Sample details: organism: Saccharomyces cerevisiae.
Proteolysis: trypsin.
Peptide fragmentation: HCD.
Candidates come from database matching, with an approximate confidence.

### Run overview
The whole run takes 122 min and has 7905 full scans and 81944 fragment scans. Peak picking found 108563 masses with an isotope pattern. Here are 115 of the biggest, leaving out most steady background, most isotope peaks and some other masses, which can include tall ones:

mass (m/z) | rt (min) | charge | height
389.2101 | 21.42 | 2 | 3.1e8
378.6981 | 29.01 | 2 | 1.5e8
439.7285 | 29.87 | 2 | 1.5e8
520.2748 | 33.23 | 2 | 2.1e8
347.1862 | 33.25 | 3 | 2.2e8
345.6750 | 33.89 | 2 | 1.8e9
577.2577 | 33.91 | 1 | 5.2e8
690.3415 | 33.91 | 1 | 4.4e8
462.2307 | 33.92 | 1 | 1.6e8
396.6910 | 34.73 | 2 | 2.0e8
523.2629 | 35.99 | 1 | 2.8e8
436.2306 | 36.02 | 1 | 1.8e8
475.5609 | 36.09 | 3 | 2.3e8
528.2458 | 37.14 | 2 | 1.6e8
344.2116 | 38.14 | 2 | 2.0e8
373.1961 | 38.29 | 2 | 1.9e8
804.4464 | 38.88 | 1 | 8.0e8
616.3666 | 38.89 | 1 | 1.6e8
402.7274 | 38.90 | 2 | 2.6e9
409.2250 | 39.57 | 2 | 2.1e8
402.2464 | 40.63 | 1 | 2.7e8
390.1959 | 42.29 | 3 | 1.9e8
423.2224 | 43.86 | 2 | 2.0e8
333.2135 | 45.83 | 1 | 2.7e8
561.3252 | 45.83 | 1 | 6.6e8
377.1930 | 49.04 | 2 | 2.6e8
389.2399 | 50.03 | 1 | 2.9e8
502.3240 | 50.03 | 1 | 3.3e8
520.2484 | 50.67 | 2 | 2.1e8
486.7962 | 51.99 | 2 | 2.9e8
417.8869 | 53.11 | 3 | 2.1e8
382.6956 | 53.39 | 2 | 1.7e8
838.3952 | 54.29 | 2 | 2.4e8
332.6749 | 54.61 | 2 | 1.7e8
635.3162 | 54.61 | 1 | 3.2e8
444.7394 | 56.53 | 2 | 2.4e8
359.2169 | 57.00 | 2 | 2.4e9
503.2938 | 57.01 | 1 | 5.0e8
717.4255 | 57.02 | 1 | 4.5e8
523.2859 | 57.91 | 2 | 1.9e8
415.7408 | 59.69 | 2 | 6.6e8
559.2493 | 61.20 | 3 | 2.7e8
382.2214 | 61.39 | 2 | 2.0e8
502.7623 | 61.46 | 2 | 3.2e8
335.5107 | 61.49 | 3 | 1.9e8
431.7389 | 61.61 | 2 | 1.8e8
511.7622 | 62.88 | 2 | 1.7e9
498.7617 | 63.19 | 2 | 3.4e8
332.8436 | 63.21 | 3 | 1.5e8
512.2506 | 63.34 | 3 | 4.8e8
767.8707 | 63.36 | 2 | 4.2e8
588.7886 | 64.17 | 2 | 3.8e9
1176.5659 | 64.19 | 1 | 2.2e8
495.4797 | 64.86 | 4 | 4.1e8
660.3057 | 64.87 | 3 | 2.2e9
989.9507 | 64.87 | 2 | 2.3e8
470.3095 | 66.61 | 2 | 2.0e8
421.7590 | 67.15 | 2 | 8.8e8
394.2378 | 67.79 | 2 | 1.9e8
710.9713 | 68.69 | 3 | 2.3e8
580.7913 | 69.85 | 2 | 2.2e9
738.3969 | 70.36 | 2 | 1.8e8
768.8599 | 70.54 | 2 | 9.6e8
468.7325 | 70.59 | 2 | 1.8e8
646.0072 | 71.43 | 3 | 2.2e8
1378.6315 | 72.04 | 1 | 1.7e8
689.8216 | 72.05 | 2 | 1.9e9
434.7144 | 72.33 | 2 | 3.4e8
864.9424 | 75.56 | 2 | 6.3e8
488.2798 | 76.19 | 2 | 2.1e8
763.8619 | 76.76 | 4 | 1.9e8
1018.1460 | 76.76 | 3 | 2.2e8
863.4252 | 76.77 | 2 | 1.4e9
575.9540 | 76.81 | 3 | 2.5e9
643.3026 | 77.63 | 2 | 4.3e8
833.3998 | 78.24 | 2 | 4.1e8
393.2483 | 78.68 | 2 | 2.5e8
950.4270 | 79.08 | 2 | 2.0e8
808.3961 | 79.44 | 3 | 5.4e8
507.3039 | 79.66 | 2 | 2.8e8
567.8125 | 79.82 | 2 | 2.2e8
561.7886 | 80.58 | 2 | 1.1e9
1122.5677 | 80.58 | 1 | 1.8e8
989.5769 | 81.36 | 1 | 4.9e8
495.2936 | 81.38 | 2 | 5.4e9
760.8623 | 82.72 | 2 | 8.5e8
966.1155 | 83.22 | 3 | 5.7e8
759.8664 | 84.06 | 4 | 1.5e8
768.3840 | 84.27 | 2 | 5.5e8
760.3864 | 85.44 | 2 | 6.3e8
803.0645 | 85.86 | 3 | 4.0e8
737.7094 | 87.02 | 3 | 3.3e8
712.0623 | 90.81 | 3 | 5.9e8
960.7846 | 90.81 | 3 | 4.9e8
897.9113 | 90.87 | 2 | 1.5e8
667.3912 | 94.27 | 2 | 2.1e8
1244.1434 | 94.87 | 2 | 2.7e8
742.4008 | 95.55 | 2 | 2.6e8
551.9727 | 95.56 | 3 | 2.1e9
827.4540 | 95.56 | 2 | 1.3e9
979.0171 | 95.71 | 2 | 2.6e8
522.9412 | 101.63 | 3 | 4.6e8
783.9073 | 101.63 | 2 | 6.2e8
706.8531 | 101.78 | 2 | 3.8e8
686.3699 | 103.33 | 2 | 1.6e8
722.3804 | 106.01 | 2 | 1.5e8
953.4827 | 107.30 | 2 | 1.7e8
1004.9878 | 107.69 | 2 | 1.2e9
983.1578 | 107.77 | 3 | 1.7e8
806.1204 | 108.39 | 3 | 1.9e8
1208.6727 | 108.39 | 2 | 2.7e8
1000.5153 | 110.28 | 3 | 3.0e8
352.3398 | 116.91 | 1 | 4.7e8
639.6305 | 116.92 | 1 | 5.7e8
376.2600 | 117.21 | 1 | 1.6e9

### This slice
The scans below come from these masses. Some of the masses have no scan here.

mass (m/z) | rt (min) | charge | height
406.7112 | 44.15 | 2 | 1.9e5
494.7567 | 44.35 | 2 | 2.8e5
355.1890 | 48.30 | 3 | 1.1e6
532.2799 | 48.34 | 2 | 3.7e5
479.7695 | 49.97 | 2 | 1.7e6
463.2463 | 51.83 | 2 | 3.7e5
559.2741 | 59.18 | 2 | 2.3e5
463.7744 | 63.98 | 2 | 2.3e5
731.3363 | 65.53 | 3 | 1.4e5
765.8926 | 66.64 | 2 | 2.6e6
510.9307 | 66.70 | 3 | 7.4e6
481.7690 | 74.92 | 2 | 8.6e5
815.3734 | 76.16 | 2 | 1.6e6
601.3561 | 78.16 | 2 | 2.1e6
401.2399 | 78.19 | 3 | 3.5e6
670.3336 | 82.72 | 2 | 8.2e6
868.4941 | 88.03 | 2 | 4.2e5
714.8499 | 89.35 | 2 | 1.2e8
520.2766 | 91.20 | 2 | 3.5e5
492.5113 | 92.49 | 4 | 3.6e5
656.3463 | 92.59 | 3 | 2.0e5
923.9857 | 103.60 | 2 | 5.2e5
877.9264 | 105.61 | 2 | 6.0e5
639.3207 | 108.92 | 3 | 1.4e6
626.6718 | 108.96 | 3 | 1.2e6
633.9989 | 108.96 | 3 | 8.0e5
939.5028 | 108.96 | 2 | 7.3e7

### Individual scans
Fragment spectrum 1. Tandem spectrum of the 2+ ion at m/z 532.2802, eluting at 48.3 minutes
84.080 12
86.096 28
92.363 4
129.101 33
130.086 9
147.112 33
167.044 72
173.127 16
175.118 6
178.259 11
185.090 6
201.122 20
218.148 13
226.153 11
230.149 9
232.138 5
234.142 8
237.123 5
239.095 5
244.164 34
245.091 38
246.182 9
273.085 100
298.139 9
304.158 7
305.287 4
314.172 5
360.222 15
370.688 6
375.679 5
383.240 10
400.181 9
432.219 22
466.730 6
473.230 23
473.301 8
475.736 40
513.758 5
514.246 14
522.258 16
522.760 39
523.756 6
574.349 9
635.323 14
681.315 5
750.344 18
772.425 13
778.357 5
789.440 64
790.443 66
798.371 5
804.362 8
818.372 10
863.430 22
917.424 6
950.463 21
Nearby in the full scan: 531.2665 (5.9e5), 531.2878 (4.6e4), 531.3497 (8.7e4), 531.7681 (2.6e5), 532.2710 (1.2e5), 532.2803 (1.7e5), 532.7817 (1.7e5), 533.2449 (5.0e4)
Peptide call: ISLDHDHVK (confidence 99%)
Peak annotations: 147.112: y1, 246.182: y2, 383.240: y3, 635.323: y5, 750.344: y6, 375.679: y6++, 863.430: y7, 432.219: y7++, 950.463: y8, 475.736: y8++, 201.122: b2, 681.315: b6, 818.372: b7, 129.101: y1-H2O, 130.086: y1-NH3, 466.730: y8-H2O++, 173.127: a2, 84.080: imm(K-NH3), 86.096: imm(L/I)

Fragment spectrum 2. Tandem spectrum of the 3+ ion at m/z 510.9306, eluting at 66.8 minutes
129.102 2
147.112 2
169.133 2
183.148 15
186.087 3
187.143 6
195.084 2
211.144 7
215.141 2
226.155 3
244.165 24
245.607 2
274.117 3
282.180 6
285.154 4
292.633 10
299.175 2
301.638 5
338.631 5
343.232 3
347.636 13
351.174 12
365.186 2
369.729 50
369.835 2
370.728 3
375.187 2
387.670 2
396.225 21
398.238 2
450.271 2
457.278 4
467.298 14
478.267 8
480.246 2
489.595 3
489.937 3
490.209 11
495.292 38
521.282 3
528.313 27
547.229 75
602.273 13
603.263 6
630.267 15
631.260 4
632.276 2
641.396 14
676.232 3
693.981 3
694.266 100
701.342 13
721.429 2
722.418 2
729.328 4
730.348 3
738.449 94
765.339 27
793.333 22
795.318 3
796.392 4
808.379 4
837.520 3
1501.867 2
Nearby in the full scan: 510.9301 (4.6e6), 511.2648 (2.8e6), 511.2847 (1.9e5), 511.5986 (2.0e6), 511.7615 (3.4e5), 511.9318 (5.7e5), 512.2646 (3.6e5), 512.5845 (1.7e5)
Peptide call: RSMDGM(ox)VPIANVPK (confidence 99%)
Peak annotations: 147.112: y1, 244.165: y2, 343.232: y3, 457.278: y4, 528.313: y5, 641.396: y6, 738.449: y7, 369.729: y7++, 837.520: y8, 490.209: b4, 245.607: b4++, 547.229: b5, 274.117: b5++, 694.266: b6, 347.636: b6++, 793.333: b7, 129.102: y1-H2O, 226.155: y2-H2O, 721.429: y7-NH3, 630.267: b6-CH4SO, 338.631: b6-H2O++, 765.339: a7, 489.595: precursor-CH4SO+++, 183.148: int(PI-CO), 186.087: int(AN), 211.144: int(PI), 282.180: int(PIA), 285.154: int(ANV), 396.225: int(PIAN), 398.238: int(IANV), 495.292: int(PIANV)

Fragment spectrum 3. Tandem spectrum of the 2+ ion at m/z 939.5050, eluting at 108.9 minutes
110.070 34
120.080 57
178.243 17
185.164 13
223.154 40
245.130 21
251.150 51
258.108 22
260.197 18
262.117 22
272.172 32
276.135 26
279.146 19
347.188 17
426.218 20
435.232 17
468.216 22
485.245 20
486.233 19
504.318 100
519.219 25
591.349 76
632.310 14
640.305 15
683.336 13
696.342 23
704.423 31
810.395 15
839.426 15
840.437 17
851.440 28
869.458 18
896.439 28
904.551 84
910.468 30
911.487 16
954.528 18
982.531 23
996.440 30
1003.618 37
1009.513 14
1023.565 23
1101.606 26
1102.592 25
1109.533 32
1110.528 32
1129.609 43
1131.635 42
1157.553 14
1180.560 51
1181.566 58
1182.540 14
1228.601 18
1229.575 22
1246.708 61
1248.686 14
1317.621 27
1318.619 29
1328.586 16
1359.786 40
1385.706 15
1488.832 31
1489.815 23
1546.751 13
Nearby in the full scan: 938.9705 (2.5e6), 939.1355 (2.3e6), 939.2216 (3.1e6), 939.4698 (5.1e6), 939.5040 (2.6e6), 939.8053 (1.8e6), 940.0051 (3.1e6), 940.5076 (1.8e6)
Peptide call: GGFQELDQVSLLSPFLK (confidence 99%)
Peak annotations: 260.197: y2, 504.318: y4, 591.349: y5, 904.551: y8, 1003.618: y9, 1246.708: y11, 1359.786: y12, 1488.832: y13, 262.117: b3, 519.219: b5, 1157.553: b11-NH3, 120.080: imm(F)
Probably co-isolated: HLNMTVAELFLDIHAIYEEQQGSR (3+), giving 251.150: b2, 996.440: y8, 1009.513: b9, 1180.560: y10, 1317.621: y11

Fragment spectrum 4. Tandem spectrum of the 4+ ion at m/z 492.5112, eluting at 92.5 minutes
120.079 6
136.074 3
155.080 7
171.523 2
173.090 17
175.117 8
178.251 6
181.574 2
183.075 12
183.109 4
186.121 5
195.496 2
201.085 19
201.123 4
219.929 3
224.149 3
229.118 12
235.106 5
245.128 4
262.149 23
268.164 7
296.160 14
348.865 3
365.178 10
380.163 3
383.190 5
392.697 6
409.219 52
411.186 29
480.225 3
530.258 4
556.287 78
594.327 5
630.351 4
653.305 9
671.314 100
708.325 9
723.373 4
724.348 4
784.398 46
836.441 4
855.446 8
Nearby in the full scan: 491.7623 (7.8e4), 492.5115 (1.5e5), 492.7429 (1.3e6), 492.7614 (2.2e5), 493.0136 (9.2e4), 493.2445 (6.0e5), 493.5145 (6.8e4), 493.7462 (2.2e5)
Peptide call: IDHNLDPLNVLEN(deam)GFKK (confidence 35%)
Peak annotations: 594.327: y5, 723.373: y6, 836.441: y7, 630.351: y11++, 229.118: b2, 480.225: b4, 708.325: b6, 201.123: a2, 120.079: imm(F)

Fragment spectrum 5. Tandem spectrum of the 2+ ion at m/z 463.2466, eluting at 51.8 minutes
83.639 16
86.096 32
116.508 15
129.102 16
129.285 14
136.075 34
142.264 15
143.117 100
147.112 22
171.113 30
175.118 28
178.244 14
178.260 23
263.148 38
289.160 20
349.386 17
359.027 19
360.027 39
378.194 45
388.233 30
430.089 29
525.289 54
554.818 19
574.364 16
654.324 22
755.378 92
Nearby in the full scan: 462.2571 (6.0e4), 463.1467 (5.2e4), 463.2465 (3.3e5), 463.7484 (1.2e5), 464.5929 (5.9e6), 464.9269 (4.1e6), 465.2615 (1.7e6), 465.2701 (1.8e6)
Peptide call: GITEHVNR (confidence 99%)
Peak annotations: 175.118: y1, 289.160: y2, 388.233: y3, 525.289: y4, 263.148: y4++, 654.324: y5, 755.378: y6, 378.194: y6++, 171.113: b2, 143.117: a2, 86.096: imm(L/I)

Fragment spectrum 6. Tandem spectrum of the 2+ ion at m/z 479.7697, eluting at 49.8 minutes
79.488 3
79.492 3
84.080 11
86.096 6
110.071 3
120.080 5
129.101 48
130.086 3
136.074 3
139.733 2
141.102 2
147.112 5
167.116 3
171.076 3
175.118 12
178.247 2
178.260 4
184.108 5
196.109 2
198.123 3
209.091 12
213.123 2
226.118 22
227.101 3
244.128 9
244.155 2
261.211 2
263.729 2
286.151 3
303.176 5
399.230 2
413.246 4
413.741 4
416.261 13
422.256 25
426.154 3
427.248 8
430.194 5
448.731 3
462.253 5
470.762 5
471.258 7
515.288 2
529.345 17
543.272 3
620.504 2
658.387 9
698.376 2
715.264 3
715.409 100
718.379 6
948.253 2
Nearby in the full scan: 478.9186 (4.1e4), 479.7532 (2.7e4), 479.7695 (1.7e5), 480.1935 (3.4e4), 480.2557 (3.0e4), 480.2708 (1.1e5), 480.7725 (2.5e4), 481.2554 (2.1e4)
Peptide call: DKGEILQR (confidence 99%)
Peak annotations: 175.118: y1, 303.176: y2, 416.261: y3, 529.345: y4, 658.387: y5, 715.409: y6, 422.256: y7++, 244.128: b2, 430.194: b4, 543.272: b5, 286.151: y2-NH3, 399.230: y3-NH3, 698.376: y6-NH3, 413.246: y7-H2O++, 413.741: y7-NH3++, 226.118: b2-H2O, 227.101: b2-NH3, 470.762: precursor-H2O++, 471.258: precursor-NH3++, 84.080: imm(K-NH3), 86.096: imm(L/I)

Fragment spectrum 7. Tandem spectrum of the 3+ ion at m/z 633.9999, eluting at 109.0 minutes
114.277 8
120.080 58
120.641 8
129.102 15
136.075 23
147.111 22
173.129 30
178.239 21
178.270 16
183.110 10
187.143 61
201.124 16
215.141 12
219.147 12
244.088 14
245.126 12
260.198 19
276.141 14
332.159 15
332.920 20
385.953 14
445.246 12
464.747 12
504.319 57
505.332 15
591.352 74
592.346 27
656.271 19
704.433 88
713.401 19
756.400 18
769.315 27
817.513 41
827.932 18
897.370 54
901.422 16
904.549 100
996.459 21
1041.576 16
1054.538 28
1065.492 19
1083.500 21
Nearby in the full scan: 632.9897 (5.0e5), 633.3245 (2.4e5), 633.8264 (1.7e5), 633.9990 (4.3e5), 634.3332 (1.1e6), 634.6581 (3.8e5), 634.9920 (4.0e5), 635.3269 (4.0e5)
Relative to scan 3, this peptide measures about 21.98 Da heavier. The peaks in common include that scan's y2, y4, y5 and y8.
Peptide call: GGFQELDQVSLLSPFLK with a sodium ion in place of a proton (+21.982 Da) (unlocalised) (confidence 90%)
Peak annotations: 147.111: y1, 260.198: y2, 504.319: y4, 591.352: y5, 704.433: y6, 817.513: y7, 904.549: y8, 769.315: b7, 897.370: b8, 129.102: y1-H2O, 173.129: int(SL-CO), 201.124: int(SL), 332.159: int(SPF), 445.246: int(LSPF), 120.080: imm(F)

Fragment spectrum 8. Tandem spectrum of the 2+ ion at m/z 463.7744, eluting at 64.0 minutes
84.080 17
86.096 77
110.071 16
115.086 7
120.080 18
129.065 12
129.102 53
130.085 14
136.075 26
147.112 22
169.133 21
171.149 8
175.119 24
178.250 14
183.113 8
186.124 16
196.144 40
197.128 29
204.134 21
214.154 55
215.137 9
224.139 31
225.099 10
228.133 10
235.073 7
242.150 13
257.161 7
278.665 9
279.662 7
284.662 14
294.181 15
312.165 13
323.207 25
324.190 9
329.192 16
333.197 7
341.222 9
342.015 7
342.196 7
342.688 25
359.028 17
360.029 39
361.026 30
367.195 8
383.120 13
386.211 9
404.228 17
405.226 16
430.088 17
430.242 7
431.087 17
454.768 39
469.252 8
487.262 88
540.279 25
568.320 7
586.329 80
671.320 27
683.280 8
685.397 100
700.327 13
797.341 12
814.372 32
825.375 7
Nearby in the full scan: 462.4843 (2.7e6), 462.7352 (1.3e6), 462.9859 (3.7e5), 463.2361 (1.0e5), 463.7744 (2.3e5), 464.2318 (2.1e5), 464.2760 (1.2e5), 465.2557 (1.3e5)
Peptide call: QIVVGTPGR (confidence 99%)
Peak annotations: 175.119: y1, 329.192: y3, 430.242: y4, 487.262: y5, 586.329: y6, 685.397: y7, 242.150: b2, 312.165: y3-NH3, 469.252: y5-H2O, 568.320: y6-H2O, 284.662: y6-H2O++, 224.139: b2-H2O, 323.207: b3-H2O, 324.190: b3-NH3, 214.154: a2, 454.768: precursor-H2O++, 86.096: imm(L/I)

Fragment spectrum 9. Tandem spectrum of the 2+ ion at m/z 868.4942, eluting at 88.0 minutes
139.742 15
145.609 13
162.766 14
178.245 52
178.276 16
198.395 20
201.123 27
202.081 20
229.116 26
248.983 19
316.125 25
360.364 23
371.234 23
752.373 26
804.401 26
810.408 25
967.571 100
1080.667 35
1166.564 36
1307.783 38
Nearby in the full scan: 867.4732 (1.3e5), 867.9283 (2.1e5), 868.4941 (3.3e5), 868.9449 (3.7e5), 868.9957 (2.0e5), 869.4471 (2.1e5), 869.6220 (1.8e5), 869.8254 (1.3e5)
Peptide call: NSNLGGIIPTVNGKPVR (confidence 90%)
Peak annotations: 371.234: y3, 967.571: y9, 1080.667: y10, 1307.783: y13, 202.081: b2, 316.125: b3, 201.123: int(TV)

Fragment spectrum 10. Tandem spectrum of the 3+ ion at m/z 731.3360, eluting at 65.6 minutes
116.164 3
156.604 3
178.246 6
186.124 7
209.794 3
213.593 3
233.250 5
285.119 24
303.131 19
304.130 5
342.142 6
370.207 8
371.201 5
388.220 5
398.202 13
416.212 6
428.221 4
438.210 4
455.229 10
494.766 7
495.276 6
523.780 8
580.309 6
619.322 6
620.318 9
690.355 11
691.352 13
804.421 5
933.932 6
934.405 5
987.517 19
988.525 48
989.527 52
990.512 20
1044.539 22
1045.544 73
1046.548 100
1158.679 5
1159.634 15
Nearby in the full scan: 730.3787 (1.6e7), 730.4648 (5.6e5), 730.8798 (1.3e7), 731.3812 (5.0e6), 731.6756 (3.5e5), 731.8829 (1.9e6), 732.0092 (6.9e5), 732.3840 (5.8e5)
Peptide call: unknown

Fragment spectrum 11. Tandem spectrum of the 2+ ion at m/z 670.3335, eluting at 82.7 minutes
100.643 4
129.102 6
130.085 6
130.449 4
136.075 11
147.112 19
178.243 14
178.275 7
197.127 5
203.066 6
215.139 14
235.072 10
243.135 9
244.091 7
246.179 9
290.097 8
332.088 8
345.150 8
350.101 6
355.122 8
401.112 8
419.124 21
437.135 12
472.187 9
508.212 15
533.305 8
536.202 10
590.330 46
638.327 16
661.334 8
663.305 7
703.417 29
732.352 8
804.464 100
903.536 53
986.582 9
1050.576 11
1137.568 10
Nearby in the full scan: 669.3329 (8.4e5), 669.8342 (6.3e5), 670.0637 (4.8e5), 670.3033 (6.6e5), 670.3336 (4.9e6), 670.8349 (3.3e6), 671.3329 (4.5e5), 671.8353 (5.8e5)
Peptide call: SN[+0.9840]SM[+15.9949]VTLGC[+71.0371]LVK (confidence 90%)
Peak annotations: 147.112: y1, 246.179: y2, 533.305: y4, 590.330: y5, 703.417: y6, 804.464: y7, 903.536: y8, 1050.576: y9, 203.066: b2, 290.097: b3, 437.135: b4, 536.202: b5, 129.102: y1-H2O, 130.085: y1-NH3, 419.124: b4-H2O, 661.334: precursor-H2O++, 197.127: int(TL-H2O), 215.139: int(TL), 332.088: int(N[+0.9840]SM[+15.9949]-H2O), 350.101: int(N[+0.9840]SM[+15.9949])

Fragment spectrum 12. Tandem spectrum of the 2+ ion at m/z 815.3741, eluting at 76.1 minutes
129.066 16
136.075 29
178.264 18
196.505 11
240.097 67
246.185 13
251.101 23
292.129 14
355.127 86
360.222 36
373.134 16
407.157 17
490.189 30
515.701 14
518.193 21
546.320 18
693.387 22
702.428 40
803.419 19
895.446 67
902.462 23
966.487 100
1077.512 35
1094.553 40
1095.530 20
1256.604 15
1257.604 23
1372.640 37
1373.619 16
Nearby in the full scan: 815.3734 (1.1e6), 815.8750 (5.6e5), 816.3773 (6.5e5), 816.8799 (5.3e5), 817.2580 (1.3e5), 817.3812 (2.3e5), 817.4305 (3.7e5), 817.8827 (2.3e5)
Peptide call: EQDYQASDFSVNVK (confidence 99%)
Peak annotations: 246.185: y2, 360.222: y3, 546.320: y5, 693.387: y6, 895.446: y8, 966.487: y9, 1094.553: y10, 1257.604: y11, 1372.640: y12, 373.134: b3, 1077.512: y10-NH3, 240.097: b2-H2O, 355.127: b3-H2O, 518.193: b4-H2O, 292.129: int(YQ), 407.157: int(QDY), 136.075: imm(Y)

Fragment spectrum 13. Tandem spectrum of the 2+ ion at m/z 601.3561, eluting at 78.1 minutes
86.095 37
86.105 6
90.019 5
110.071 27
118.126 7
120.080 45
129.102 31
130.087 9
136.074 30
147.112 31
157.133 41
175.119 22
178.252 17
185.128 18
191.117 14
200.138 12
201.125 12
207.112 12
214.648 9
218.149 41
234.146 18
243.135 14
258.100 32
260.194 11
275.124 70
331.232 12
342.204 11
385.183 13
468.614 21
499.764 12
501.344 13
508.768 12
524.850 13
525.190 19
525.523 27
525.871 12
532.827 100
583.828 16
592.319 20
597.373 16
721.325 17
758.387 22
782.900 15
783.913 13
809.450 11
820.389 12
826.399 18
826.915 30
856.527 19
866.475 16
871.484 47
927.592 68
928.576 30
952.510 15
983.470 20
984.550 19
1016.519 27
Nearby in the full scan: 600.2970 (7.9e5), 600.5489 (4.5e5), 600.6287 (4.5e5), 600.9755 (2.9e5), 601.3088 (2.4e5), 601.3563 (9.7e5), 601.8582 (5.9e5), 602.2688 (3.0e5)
Peptide call: HHAELLGLIAK (confidence 99%)
Peak annotations: 147.112: y1, 218.149: y2, 331.232: y3, 501.344: y5, 927.592: y9, 532.827: y10++, 275.124: b2, 758.387: b7, 871.484: b8, 984.550: b9, 129.102: y1-H2O, 130.087: y1-NH3, 200.138: y2-H2O, 201.125: y2-NH3, 86.095: imm(L/I), 110.071: imm(H)

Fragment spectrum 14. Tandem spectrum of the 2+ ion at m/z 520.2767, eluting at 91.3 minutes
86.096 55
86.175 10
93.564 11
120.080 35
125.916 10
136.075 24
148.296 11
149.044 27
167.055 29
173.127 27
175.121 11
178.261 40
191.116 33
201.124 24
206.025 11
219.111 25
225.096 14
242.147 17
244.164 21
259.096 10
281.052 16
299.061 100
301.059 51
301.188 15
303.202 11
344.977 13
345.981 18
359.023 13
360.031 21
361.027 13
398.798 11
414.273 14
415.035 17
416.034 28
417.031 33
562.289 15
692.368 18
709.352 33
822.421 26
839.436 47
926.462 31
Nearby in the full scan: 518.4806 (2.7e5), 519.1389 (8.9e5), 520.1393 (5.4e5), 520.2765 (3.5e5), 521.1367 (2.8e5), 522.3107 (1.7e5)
Peptide call: LSFYDLGPK (confidence 99%)
Peak annotations: 244.164: y2, 301.188: y3, 414.273: y4, 692.368: y6, 839.436: y7, 926.462: y8, 201.124: b2, 173.127: a2, 86.096: imm(L/I), 120.080: imm(F), 136.075: imm(Y)

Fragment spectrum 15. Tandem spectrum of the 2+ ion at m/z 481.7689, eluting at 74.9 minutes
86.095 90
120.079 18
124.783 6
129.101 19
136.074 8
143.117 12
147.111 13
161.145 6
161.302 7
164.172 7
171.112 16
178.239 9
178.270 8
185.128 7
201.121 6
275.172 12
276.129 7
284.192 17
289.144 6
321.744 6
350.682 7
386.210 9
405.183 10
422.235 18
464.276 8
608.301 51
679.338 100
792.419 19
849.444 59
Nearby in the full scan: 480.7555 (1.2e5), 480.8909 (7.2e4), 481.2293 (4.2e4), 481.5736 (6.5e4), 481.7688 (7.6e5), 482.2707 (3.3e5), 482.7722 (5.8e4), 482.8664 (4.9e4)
Peptide call: LGIAGEFQK (confidence 99%)
Peak annotations: 147.111: y1, 275.172: y2, 422.235: y3, 608.301: y5, 679.338: y6, 792.419: y7, 849.444: y8, 171.112: b2, 284.192: b3, 129.101: y1-H2O, 143.117: a2, 185.128: int(IA), 86.095: imm(L/I), 120.079: imm(F)

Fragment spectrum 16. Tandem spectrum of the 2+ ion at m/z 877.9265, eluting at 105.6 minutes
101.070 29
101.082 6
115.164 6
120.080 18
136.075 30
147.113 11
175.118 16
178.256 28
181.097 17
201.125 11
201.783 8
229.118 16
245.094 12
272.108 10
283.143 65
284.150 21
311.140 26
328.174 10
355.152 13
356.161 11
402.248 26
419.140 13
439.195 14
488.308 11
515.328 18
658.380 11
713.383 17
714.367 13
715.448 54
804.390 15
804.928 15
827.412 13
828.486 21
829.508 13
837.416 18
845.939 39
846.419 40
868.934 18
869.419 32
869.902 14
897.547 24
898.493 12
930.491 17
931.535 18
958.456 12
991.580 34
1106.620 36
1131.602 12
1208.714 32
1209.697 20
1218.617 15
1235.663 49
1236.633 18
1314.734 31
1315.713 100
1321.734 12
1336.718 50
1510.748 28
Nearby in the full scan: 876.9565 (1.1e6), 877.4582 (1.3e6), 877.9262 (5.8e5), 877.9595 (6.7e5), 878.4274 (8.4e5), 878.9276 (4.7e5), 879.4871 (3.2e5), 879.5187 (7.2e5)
Peptide call: M[+15.9949]PC[+71.0371]TEDYLSLILNR (confidence 90%)
Peak annotations: 175.118: y1, 402.248: y3, 515.328: y4, 715.448: y6, 991.580: y8, 1106.620: y9, 1235.663: y10, 1336.718: y11, 1510.748: y12, 245.094: b2, 419.140: b3, 1218.617: y10-NH3, 181.097: b2-CH4SO, 868.934: precursor-H2O++, 869.419: precursor-NH3++, 136.075: imm(Y)

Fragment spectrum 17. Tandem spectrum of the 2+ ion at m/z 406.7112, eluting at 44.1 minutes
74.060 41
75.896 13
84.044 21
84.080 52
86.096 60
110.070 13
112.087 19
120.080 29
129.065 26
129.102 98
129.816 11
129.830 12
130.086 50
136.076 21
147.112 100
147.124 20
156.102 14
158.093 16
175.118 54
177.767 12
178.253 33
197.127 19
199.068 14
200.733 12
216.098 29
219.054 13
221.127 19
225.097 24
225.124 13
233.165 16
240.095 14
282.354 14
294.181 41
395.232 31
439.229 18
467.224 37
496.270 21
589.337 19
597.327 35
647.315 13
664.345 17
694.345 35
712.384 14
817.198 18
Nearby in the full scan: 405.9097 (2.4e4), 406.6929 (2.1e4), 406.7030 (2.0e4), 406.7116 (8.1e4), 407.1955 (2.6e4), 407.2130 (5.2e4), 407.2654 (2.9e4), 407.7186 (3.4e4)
Peptide call: TNTTTFK (confidence 99%)
Peak annotations: 147.112: y1, 294.181: y2, 395.232: y3, 496.270: y4, 597.327: y5, 216.098: b2, 129.102: y1-H2O, 130.086: y1-NH3, 694.345: y6-NH3, 199.068: b2-NH3, 74.060: a1, 84.080: imm(K-NH3), 120.080: imm(F)

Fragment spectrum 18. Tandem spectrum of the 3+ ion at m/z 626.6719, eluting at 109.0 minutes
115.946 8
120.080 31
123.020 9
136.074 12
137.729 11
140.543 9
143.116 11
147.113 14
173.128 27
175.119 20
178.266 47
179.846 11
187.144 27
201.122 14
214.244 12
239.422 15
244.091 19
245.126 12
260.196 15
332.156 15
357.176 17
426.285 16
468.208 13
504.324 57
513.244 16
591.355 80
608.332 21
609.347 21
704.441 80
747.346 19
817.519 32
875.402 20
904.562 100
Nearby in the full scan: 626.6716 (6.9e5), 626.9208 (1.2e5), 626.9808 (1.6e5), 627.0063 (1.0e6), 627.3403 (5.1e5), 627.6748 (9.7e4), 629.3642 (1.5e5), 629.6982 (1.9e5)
Same neutral mass as scan 3, at another charge and at about the same time. Shared peaks include that scan's y2, y4, y5 and y8.
Peptide call: GGFQELDQVSLLSPFLK (confidence 99%)
Peak annotations: 147.113: y1, 260.196: y2, 504.324: y4, 591.355: y5, 704.441: y6, 817.519: y7, 904.562: y8, 747.346: b7, 875.402: b8, 120.080: imm(F)

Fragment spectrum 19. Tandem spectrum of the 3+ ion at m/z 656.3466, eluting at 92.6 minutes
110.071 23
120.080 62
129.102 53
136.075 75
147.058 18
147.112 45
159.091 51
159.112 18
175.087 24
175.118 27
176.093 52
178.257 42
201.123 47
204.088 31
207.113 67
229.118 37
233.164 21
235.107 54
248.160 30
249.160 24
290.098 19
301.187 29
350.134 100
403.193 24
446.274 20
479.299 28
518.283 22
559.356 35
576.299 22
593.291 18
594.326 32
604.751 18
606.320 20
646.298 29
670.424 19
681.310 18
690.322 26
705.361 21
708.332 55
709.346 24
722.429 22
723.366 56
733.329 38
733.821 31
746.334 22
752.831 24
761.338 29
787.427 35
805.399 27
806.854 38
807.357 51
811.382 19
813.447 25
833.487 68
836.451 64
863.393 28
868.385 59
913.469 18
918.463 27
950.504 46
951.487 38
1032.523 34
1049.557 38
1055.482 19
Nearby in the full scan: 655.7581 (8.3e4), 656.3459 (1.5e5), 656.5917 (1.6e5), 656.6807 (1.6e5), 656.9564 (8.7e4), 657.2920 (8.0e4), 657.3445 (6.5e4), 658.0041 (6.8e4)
Peptide call: IDHNLDPLNVLEN(deam)GFKK (confidence 98%)
Peak annotations: 147.112: y1, 479.299: y4, 594.326: y5, 723.366: y6, 836.451: y7, 1049.557: y9, 229.118: b2, 708.332: b6, 805.399: b7, 403.193: b7++, 918.463: b8, 1032.523: b9, 129.102: y1-H2O, 705.361: y6-H2O, 690.322: b6-H2O, 201.123: a2, 110.071: imm(H), 120.080: imm(F)

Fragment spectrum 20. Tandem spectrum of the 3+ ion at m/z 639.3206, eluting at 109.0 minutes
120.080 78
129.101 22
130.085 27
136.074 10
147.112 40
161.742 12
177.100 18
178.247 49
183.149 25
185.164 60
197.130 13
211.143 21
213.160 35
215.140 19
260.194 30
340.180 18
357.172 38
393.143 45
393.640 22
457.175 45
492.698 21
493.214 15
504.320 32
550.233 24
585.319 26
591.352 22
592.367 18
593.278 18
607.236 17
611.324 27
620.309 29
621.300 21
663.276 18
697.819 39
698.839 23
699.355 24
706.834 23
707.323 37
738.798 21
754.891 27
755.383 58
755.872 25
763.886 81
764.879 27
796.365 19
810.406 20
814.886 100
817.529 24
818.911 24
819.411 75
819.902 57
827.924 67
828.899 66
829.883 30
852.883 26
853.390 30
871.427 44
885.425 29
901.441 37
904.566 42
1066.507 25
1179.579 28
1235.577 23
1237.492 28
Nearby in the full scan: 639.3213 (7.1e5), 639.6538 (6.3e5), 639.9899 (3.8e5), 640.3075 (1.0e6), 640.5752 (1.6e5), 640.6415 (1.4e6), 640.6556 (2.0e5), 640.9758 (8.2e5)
Against scan 3, the neutral mass is about 37.94 Da heavier. Recurring here: scan 3's y2, y4, y5 and y8.
Peptide call: GGFQELDQVSLLSPFLK and a calcium ion in place of two protons (+37.947 Da), position not fixed by the fragments (confidence 90%)
Peak annotations: 147.112: y1, 260.194: y2, 504.320: y4, 591.352: y5, 817.529: y7, 904.566: y8, 763.886: y13++, 827.924: y14++, 901.441: y15++, 129.101: y1-H2O, 130.085: y1-NH3, 754.891: y13-H2O++, 755.383: y13-NH3++, 818.911: y14-H2O++, 819.411: y14-NH3++, 120.080: imm(F)

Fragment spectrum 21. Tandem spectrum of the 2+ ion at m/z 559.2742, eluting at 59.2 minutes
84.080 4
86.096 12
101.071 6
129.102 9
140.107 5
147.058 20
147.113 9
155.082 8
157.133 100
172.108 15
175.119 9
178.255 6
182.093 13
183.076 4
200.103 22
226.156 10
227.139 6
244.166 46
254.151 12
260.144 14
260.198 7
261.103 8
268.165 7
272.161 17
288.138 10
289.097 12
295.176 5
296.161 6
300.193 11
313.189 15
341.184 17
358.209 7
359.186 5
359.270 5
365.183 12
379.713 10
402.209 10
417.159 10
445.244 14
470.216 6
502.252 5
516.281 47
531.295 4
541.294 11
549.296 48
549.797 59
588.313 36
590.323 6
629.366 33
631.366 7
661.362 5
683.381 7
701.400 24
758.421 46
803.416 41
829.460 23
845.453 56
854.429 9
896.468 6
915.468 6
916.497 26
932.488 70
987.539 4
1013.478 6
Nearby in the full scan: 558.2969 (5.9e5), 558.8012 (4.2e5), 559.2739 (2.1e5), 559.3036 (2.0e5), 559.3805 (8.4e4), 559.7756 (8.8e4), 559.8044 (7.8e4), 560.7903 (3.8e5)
Peptide call: NC[+71.0371]QIGENIR (confidence 90%)
Peak annotations: 175.119: y1, 531.295: y4, 588.313: y5, 701.400: y6, 829.460: y7, 502.252: y8++, 289.097: b2, 417.159: b3, 683.381: y6-H2O, 261.103: a2, 86.096: imm(L/I), 101.071: imm(Q)

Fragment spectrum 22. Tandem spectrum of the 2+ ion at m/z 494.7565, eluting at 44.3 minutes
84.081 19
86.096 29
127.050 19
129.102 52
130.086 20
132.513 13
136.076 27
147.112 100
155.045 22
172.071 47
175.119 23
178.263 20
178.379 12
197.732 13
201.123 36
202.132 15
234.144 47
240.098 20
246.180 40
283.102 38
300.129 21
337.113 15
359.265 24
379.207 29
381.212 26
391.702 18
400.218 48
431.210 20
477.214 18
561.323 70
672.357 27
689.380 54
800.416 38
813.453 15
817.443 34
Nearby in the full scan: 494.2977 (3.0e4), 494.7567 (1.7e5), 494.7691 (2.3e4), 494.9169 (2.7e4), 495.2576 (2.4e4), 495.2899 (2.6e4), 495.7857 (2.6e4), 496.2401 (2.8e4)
Peptide call: GNQQSDIVK (confidence 99%)
Peak annotations: 147.112: y1, 246.180: y2, 359.265: y3, 561.323: y5, 689.380: y6, 817.443: y7, 172.071: b2, 300.129: b3, 129.102: y1-H2O, 130.086: y1-NH3, 672.357: y6-NH3, 800.416: y7-NH3, 400.218: y7-H2O++, 155.045: b2-NH3, 283.102: b3-NH3, 84.081: imm(K-NH3), 86.096: imm(L/I)

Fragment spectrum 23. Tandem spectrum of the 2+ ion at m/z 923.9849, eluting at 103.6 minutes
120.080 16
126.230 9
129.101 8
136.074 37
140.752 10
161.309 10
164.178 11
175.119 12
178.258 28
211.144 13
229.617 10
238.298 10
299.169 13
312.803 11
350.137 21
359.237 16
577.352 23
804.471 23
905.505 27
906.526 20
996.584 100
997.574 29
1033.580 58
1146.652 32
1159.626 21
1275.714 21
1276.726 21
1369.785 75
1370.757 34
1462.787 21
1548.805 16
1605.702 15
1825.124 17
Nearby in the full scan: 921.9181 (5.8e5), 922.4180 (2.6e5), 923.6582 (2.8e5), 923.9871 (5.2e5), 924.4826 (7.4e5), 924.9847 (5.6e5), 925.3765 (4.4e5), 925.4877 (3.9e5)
Peptide call: LGQSGEEIQTNLFAALR (confidence 99%)
Peak annotations: 175.119: y1, 359.237: y3, 577.352: y5, 804.471: y7, 905.505: y8, 1033.580: y9, 1146.652: y10, 1275.714: y11, 1548.805: y14, 299.169: b3, 120.080: imm(F), 1276.726: y11 iso1

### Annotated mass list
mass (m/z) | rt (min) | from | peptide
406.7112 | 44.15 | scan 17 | TNTTTFK
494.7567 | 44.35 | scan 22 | GNQQSDIVK
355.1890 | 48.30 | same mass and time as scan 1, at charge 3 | ISLDHDHVK
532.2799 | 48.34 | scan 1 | ISLDHDHVK
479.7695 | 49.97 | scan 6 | DKGEILQR
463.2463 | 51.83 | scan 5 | GITEHVNR
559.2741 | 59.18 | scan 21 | NC[+71.0371]QIGENIR
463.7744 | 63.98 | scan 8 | QIVVGTPGR
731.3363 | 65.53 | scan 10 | unassigned
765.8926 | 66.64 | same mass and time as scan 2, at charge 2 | RSMDGM(ox)VPIANVPK
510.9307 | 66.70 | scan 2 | RSMDGM(ox)VPIANVPK
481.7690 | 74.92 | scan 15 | LGIAGEFQK
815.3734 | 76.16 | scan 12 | EQDYQASDFSVNVK
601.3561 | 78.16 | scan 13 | HHAELLGLIAK
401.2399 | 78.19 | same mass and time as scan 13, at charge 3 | HHAELLGLIAK
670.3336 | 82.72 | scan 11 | SN[+0.9840]SM[+15.9949]VTLGC[+71.0371]LVK
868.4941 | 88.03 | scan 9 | NSNLGGIIPTVNGKPVR
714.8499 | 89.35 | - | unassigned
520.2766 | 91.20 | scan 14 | LSFYDLGPK
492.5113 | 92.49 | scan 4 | IDHNLDPLNVLEN(deam)GFKK (only a guess)
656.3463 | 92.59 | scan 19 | IDHNLDPLNVLEN(deam)GFKK
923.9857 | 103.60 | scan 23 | LGQSGEEIQTNLFAALR
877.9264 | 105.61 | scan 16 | M[+15.9949]PC[+71.0371]TEDYLSLILNR
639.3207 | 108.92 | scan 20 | GGFQELDQVSLLSPFLK, carrying a calcium ion in place of two protons (+37.947 Da) at an undetermined site
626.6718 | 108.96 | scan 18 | GGFQELDQVSLLSPFLK
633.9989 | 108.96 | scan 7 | GGFQELDQVSLLSPFLK with a sodium ion in place of a proton (+21.982 Da); the site is not settled
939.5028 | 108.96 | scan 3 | GGFQELDQVSLLSPFLK